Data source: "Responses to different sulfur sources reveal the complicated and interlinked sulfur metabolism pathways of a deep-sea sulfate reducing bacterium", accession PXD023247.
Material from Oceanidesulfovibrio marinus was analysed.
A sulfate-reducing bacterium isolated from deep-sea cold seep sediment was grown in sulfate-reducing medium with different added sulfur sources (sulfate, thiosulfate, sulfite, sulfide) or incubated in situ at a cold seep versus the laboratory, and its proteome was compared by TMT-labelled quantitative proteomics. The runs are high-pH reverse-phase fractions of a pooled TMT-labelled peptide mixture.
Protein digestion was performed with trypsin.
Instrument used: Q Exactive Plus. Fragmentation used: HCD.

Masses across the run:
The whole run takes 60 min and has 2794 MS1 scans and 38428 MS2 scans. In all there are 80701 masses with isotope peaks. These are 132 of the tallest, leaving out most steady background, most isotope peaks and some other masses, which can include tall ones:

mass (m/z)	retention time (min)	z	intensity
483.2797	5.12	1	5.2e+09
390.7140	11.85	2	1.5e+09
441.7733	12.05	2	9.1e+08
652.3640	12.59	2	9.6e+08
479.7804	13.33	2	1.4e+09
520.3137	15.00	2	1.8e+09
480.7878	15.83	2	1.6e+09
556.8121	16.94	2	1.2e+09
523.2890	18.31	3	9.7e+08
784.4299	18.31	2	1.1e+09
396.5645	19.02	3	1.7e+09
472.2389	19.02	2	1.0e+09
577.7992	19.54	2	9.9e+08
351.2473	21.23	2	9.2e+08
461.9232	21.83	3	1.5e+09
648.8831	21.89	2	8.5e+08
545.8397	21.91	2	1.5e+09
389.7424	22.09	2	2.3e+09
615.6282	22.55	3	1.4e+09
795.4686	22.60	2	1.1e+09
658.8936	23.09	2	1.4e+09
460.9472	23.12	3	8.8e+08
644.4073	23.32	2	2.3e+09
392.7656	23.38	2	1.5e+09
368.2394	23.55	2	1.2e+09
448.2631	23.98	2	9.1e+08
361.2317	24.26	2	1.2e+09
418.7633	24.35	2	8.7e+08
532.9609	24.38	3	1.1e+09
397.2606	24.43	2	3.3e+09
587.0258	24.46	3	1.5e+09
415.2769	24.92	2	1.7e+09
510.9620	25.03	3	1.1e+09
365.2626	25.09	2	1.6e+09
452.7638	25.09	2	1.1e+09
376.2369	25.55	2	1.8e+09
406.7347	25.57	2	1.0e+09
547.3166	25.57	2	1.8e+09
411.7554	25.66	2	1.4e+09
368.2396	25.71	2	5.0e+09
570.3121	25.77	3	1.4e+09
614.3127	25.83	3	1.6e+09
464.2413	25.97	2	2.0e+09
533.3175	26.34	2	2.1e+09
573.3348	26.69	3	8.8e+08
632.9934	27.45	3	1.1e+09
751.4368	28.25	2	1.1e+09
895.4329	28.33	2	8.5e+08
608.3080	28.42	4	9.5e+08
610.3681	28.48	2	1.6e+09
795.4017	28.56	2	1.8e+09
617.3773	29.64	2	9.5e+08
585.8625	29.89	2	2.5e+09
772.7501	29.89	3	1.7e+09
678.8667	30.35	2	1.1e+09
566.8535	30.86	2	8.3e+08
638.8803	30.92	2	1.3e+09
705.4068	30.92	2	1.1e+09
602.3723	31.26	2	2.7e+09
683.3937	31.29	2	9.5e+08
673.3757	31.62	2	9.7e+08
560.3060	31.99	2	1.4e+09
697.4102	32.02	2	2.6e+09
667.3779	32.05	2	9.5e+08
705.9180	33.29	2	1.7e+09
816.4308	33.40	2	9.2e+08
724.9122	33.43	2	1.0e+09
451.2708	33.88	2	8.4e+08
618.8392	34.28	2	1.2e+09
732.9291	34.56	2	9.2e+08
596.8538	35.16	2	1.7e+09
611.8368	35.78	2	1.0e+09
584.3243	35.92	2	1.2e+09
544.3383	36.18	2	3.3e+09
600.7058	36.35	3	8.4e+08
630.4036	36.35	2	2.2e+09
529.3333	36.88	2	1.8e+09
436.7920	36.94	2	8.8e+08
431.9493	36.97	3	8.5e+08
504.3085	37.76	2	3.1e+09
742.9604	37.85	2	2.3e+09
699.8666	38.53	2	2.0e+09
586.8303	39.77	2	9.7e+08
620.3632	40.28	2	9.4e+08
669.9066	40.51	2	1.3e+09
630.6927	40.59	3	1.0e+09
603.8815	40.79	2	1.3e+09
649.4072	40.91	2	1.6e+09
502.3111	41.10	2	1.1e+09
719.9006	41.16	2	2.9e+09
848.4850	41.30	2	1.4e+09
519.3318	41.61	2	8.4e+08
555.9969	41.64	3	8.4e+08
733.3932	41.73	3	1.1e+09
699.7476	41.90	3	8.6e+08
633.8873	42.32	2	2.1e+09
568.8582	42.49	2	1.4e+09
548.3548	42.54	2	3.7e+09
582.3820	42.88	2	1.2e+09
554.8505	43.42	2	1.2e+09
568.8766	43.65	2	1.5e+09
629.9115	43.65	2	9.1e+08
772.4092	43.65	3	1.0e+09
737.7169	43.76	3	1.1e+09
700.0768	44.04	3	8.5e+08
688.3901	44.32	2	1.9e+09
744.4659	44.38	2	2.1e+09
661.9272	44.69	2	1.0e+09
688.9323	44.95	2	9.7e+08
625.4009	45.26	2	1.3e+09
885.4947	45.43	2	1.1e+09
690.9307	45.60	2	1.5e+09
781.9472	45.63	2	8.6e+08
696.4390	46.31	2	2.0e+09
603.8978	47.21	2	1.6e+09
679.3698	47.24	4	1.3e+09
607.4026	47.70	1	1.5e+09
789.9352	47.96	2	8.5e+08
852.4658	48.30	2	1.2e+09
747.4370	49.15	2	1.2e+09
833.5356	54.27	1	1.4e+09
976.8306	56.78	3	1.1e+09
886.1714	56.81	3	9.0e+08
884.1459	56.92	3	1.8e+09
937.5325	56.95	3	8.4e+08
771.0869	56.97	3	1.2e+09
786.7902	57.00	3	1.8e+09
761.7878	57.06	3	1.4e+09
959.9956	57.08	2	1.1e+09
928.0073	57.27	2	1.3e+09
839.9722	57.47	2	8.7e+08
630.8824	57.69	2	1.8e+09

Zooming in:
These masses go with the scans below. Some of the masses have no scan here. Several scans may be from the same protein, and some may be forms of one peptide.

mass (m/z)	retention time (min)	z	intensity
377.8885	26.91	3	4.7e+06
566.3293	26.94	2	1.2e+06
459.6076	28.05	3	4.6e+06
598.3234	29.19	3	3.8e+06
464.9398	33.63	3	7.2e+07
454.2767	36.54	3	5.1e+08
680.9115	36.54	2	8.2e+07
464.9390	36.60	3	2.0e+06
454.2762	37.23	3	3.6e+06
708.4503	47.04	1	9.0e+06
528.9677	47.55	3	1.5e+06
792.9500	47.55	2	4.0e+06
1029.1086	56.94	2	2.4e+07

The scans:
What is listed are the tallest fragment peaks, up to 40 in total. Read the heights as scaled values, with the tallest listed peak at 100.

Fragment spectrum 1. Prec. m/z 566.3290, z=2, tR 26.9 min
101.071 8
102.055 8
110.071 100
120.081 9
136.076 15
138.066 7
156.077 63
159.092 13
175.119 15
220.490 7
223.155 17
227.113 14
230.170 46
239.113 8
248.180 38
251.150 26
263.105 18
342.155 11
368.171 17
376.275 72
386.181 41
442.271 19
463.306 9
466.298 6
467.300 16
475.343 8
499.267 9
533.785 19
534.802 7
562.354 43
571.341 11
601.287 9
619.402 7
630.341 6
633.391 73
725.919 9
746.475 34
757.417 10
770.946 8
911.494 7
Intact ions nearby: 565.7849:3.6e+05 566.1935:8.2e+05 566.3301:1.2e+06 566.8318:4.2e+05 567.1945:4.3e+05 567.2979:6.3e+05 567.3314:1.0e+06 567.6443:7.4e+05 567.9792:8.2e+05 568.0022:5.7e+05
What each peak is:
H immonium: 110.071
F immonium: 120.081
W immonium: 159.092
int HL-CO: 223.155
intact tag: 230.170
int TH: 239.113
int HL: 251.150
b3-H2O: 368.171
y1: 376.275
b3: 386.181
y5++: 442.271
b4: 499.267
y2: 562.354
y3: 633.391
y4: 746.475
Sequence: FTHLAWK[TMT6plex]
ID confidence: 99%
Alternative assignments: none found

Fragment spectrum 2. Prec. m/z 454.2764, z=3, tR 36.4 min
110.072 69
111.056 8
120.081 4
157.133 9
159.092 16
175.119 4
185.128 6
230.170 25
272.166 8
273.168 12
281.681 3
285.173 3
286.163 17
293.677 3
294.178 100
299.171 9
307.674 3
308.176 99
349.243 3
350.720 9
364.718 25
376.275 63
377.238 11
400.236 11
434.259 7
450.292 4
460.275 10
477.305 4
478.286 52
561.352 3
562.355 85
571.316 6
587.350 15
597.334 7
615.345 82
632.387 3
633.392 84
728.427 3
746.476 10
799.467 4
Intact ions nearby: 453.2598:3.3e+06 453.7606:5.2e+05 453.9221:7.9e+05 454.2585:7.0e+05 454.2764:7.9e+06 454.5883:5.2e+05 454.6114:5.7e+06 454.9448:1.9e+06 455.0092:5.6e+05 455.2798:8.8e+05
Relative to scan 1, this peptide measures about 229.16 Da heavier. Recurring here: that scan's y1, y2, y3 and y4. Shifted by that mass: scan 1's b3 to 615.345, b4 to 728.427.
What each peak is:
H immonium: 110.072
F immonium: 120.081
int LA-CO: 157.133
W immonium: 159.092
int LA: 185.128
intact tag: 230.170
y2-NH3++: 273.168
y2++: 281.681
b3-H2O++: 299.171
b3++: 308.176
a1: 349.243
b4++: 364.718
y1: 376.275
b1: 377.238
b5++: 400.236
a2: 450.292
b2-H2O: 460.275
b2: 478.286
y2: 562.355
a3: 587.350
b3-H2O: 597.334
b3: 615.345
y3: 633.392
b4: 728.427
y4: 746.476
b5: 799.467
Sequence: [TMT6plex]-FTHLAWK[TMT6plex]
ID confidence: 99%
Alternative assignments: none found

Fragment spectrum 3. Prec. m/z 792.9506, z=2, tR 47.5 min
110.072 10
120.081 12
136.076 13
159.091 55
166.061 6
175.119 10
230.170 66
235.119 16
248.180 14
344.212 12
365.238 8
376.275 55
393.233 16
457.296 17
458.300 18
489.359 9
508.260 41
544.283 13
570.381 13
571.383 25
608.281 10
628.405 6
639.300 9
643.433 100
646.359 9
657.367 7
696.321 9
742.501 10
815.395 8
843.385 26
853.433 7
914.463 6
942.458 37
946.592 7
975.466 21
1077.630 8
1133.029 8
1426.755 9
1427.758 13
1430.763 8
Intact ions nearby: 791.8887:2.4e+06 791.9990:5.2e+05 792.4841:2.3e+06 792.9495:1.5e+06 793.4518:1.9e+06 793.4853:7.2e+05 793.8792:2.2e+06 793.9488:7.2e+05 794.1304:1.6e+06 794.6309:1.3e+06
What each peak is:
F immonium: 120.081
Y immonium: 136.076
intact tag: 230.170
a1: 365.238
y1: 376.275
b1: 393.233
y2: 489.359
b2: 508.260
b3: 639.300
y4: 643.433
b4: 696.321
y5: 742.501
a5: 815.395
b5: 843.385
a6: 914.463
b6: 942.458
y7: 946.592
y8: 1077.630
Sequence: [TMT6plex]-YDMGFVPGIK[TMT6plex]
ID confidence: 99%
Alternative assignments: none found

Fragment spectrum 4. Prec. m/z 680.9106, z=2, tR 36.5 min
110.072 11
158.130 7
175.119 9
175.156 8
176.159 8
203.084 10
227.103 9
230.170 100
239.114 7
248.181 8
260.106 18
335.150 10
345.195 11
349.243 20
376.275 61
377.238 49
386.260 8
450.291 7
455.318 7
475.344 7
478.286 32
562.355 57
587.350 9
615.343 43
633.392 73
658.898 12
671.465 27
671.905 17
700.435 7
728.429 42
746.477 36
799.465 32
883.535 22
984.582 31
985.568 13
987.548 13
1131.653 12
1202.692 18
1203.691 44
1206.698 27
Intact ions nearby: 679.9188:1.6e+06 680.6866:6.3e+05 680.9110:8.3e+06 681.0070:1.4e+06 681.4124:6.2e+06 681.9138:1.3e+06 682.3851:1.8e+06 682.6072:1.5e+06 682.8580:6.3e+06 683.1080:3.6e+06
The same neutral mass as scan 2, in a different charge state and at about the same time. Shared peaks include scan 2's b2, b3, b4, b5, y1, y2, y3 and y4.
What each peak is:
H immonium: 110.072
intact tag: 230.170
int TH: 239.114
a1: 349.243
y1: 376.275
b1: 377.238
a2: 450.291
b2: 478.286
y2: 562.355
a3: 587.350
b3: 615.343
y3: 633.392
precursor-H2O++: 671.905
a4: 700.435
b4: 728.429
y4: 746.477
b5: 799.465
y5: 883.535
y6: 984.582
Sequence: [TMT6plex]-FTHLAWK[TMT6plex]
ID confidence: 99%
Alternative assignments: none found

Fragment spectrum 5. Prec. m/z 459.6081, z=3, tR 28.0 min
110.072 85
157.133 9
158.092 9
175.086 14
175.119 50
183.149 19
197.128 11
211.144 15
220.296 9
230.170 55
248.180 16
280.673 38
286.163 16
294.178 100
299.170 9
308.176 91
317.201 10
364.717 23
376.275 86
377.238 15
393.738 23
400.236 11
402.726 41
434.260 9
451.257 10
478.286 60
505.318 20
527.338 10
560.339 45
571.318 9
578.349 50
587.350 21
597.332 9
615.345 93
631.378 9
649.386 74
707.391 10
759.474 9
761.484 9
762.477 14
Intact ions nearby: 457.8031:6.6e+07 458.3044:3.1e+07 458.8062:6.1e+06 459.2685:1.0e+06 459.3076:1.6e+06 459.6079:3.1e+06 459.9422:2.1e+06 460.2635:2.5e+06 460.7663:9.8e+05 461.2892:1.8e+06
Against scan 2, the neutral mass is about 16.00 Da heavier. Shared peaks include scan 2's b1, b2, b3, b3++, b4++, b5++ and y1. Shifted by that mass: scan 2's y2 to 578.349, y3 to 649.386, y4 to 762.477.
What each peak is:
H immonium: 110.072
intact tag: 230.170
b3-H2O++: 299.170
b3++: 308.176
b4++: 364.717
y1: 376.275
b1: 377.238
b5++: 400.236
b2: 478.286
y2-H2O: 560.339
y2: 578.349
a3: 587.350
b3-H2O: 597.332
b3: 615.345
y3-H2O: 631.378
y3: 649.386
y4: 762.477
Sequence: [TMT6plex]-FTHLAW[Oxidation]K[TMT6plex]
ID confidence: 90%
Alternative assignments: none found

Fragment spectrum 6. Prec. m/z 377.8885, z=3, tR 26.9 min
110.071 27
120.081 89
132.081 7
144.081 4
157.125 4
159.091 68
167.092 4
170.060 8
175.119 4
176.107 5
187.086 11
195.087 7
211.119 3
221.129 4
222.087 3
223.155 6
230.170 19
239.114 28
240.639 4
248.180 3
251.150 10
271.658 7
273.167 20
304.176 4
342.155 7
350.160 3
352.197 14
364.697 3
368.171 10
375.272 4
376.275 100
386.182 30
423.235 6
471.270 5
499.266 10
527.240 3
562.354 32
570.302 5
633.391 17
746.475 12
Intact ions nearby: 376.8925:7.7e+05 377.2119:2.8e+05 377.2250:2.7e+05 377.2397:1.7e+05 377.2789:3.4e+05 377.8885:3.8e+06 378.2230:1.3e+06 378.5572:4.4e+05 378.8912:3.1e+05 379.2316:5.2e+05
Same neutral mass as scan 1, in a different charge state and at about the same time. Shared peaks include scan 1's b3, b4, y1, y2, y3 and y4.
What each peak is:
H immonium: 110.071
F immonium: 120.081
W immonium: 159.091
int TH-CO: 211.119
a2: 221.129
int HL-CO: 223.155
intact tag: 230.170
int TH: 239.114
int HL: 251.150
y2-NH3++: 273.167
int THL: 352.197
b3-H2O: 368.171
y1: 376.275
b3: 386.182
int THLA: 423.235
a4: 471.270
b4: 499.266
y2: 562.354
b5: 570.302
y3: 633.391
y4: 746.475
Sequence: FTHLAWK[TMT6plex]
ID confidence: 95%
Alternative assignments: none found

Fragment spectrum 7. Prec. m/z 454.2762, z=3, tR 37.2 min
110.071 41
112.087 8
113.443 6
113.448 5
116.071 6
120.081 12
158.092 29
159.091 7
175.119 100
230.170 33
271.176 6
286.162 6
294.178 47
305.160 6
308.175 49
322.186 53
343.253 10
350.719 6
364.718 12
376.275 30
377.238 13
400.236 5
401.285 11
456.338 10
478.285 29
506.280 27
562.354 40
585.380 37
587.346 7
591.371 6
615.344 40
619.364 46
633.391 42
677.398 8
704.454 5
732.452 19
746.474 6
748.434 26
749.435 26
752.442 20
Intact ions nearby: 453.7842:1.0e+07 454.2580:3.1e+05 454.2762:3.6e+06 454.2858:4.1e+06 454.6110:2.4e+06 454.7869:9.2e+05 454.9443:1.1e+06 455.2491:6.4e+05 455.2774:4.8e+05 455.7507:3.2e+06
Same neutral mass as scan 4, at another charge. The peaks in common include scan 4's b1, b2, b3, y1, y2, y3 and y4.
What each peak is:
H immonium: 110.071
F immonium: 120.081
W immonium: 159.091
intact tag: 230.170
b3++: 308.175
int HLA: 322.186
b4++: 364.718
y1: 376.275
b1: 377.238
b5++: 400.236
b2: 478.285
y2: 562.354
a3: 587.346
b3: 615.344
y3: 633.391
y4: 746.474
Sequence: [TMT6plex]-FTHLAWK[TMT6plex]
ID confidence: 99%
Alternative assignments: none found

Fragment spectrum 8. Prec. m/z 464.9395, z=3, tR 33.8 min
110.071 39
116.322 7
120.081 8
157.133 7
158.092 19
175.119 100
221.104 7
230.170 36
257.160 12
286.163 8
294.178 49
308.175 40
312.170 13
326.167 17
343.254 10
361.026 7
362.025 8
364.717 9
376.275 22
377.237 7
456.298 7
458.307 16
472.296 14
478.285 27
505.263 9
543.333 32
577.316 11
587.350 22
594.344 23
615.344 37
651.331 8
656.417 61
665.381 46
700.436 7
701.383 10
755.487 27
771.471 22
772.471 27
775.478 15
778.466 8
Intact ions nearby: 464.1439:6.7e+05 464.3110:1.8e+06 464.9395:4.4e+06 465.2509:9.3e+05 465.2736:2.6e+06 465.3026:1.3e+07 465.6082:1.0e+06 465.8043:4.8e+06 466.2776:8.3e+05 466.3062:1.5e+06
Against scan 2, the neutral mass is about 31.99 Da heavier. Recurring here: that scan's b1, b2, b3, b3++, b4++ and y1. Shifted by that mass: scan 2's y2 to 594.344, y3 to 665.381, y4 to 778.466.
What each peak is:
H immonium: 110.071
F immonium: 120.081
intact tag: 230.170
b3++: 308.175
b4++: 364.717
y1: 376.275
b1: 377.237
b2: 478.285
y2-NH3: 577.316
a3: 587.350
y2: 594.344
b3: 615.344
y3: 665.381
y4: 778.466
Sequence: [TMT6plex]-FTHLAW[Dioxidation]K[TMT6plex]
ID confidence: 90%
Alternative assignments: none found

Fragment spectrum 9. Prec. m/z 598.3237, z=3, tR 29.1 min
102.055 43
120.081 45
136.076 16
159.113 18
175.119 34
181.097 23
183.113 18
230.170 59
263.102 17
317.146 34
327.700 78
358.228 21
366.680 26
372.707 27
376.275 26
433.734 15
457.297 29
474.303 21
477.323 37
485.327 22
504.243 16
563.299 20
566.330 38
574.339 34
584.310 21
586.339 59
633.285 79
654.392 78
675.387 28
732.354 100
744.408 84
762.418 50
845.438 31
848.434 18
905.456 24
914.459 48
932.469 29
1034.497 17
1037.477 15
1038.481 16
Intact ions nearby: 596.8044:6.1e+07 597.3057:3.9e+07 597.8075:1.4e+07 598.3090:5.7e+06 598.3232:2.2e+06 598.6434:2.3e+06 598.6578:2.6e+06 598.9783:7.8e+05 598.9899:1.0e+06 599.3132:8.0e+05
What each peak is:
E immonium: 102.055
intact tag: 230.170
y5-H2O++: 372.707
y1: 376.275
y2: 477.323
b2: 504.243
y3: 574.339
b3: 633.285
y4: 675.387
b4: 732.354
y5-H2O: 744.408
y5: 762.418
b5: 845.438
b6-H2O: 914.459
b6: 932.469
Sequence: [TMT6plex]-NC[Carbamidomethyl]EVLSVSTD[Dehydrated]TK[TMT6plex]
ID confidence: 75%
Alternative assignments: [TMT6plex]-NC[Carbamidomethyl]EVLSVST[Dehydrated]DTK[TMT6plex] (confidence 15%)
Same sequence; the site is what is uncertain.

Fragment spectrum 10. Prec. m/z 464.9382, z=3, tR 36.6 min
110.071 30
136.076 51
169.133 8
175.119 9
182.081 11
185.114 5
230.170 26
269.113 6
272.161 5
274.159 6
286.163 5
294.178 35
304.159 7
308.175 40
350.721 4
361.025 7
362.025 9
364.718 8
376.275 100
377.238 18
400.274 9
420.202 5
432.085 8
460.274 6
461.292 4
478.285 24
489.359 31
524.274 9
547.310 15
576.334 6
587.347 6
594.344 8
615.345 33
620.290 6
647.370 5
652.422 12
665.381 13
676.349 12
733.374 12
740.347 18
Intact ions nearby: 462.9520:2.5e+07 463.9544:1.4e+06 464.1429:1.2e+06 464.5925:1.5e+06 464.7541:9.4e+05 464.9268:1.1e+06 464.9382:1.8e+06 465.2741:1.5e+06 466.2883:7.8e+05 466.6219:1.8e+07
Same precursor as scan 8, but 3 min later. Shared peaks include scan 8's b1, b2, b3, b3++, b4++, y1, y2 and y3.
What each peak is:
H immonium: 110.071
intact tag: 230.170
b3++: 308.175
b4++: 364.718
y1: 376.275
b1: 377.238
b2-H2O: 460.274
b2: 478.285
y2-H2O: 576.334
a3: 587.347
y2: 594.344
b3: 615.345
y3-H2O: 647.370
y3: 665.381
Sequence: [TMT6plex]-FTHLAW[Dioxidation]K[TMT6plex]
ID confidence: 90%
Alternative assignments: none found

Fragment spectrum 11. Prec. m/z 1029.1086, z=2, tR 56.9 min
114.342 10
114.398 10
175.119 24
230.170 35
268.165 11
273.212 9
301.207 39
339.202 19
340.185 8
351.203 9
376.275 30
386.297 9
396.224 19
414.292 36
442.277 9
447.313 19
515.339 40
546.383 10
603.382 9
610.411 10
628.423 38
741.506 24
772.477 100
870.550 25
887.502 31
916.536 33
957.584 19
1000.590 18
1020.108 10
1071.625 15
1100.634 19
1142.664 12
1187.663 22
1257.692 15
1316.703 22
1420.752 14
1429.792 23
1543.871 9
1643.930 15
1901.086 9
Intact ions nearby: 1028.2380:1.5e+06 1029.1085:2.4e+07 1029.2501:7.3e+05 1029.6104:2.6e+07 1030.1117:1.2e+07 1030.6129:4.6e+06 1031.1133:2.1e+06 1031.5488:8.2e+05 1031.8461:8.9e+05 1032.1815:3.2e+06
What each peak is:
y1: 175.119
intact tag: 230.170
a1: 273.212
b1: 301.207
a2: 386.297
b2: 414.292
b3: 515.339
y5: 603.382
b4-H2O: 610.411
b4: 628.423
b5: 741.506
b6: 870.550
b7: 957.584
precursor-H2O++: 1020.108
y10: 1100.634
y11: 1187.663
y12: 1316.703
y13: 1429.792
y15: 1643.930
Sequence: [TMT6plex]-ALTIIESPSLAELTTLR
ID confidence: 99%
Alternative assignments: none found

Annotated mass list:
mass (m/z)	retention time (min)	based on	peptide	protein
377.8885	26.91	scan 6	FTHLAWK[TMT6plex]	Alkyl hydroperoxide reductase C (A0A6P1ZEE0)
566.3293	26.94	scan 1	FTHLAWK[TMT6plex]	Alkyl hydroperoxide reductase C (A0A6P1ZEE0)
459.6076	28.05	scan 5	[TMT6plex]-FTHLAW[Oxidation]K[TMT6plex]	Alkyl hydroperoxide reductase C (A0A6P1ZEE0)
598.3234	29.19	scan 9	[TMT6plex]-NC[Carbamidomethyl]EVLSVSTD[Dehydrated]TK[TMT6plex] (site uncertain)	Alkyl hydroperoxide reductase C (A0A6P1ZEE0)
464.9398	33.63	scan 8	[TMT6plex]-FTHLAW[Dioxidation]K[TMT6plex]	Alkyl hydroperoxide reductase C (A0A6P1ZEE0)
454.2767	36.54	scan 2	[TMT6plex]-FTHLAWK[TMT6plex]	Alkyl hydroperoxide reductase C (A0A6P1ZEE0)
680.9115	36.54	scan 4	[TMT6plex]-FTHLAWK[TMT6plex]	Alkyl hydroperoxide reductase C (A0A6P1ZEE0)
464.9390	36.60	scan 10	[TMT6plex]-FTHLAW[Dioxidation]K[TMT6plex]	Alkyl hydroperoxide reductase C (A0A6P1ZEE0)
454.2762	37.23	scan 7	[TMT6plex]-FTHLAWK[TMT6plex]	Alkyl hydroperoxide reductase C (A0A6P1ZEE0)
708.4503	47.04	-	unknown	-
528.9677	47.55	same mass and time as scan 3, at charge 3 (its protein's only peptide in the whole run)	[TMT6plex]-YDMGFVPGIK[TMT6plex]	Branched-chain amino acid ABC transporter permease (A0A6P1ZK84) (rests on one peptide)
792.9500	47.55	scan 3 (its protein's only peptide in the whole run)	[TMT6plex]-YDMGFVPGIK[TMT6plex]	Branched-chain amino acid ABC transporter permease (A0A6P1ZK84) (rests on one peptide)
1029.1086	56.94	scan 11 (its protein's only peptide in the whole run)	[TMT6plex]-ALTIIESPSLAELTTLR	murB (rests on one peptide)

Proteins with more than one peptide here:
- Scans 1, 2, 4, 5, 6, 7, 8, 9 and 10: 2 peptides of Alkyl hydroperoxide reductase C (DQK91_12665, A0A6P1ZEE0). These scans cover residues 87-105 of its 214 residues.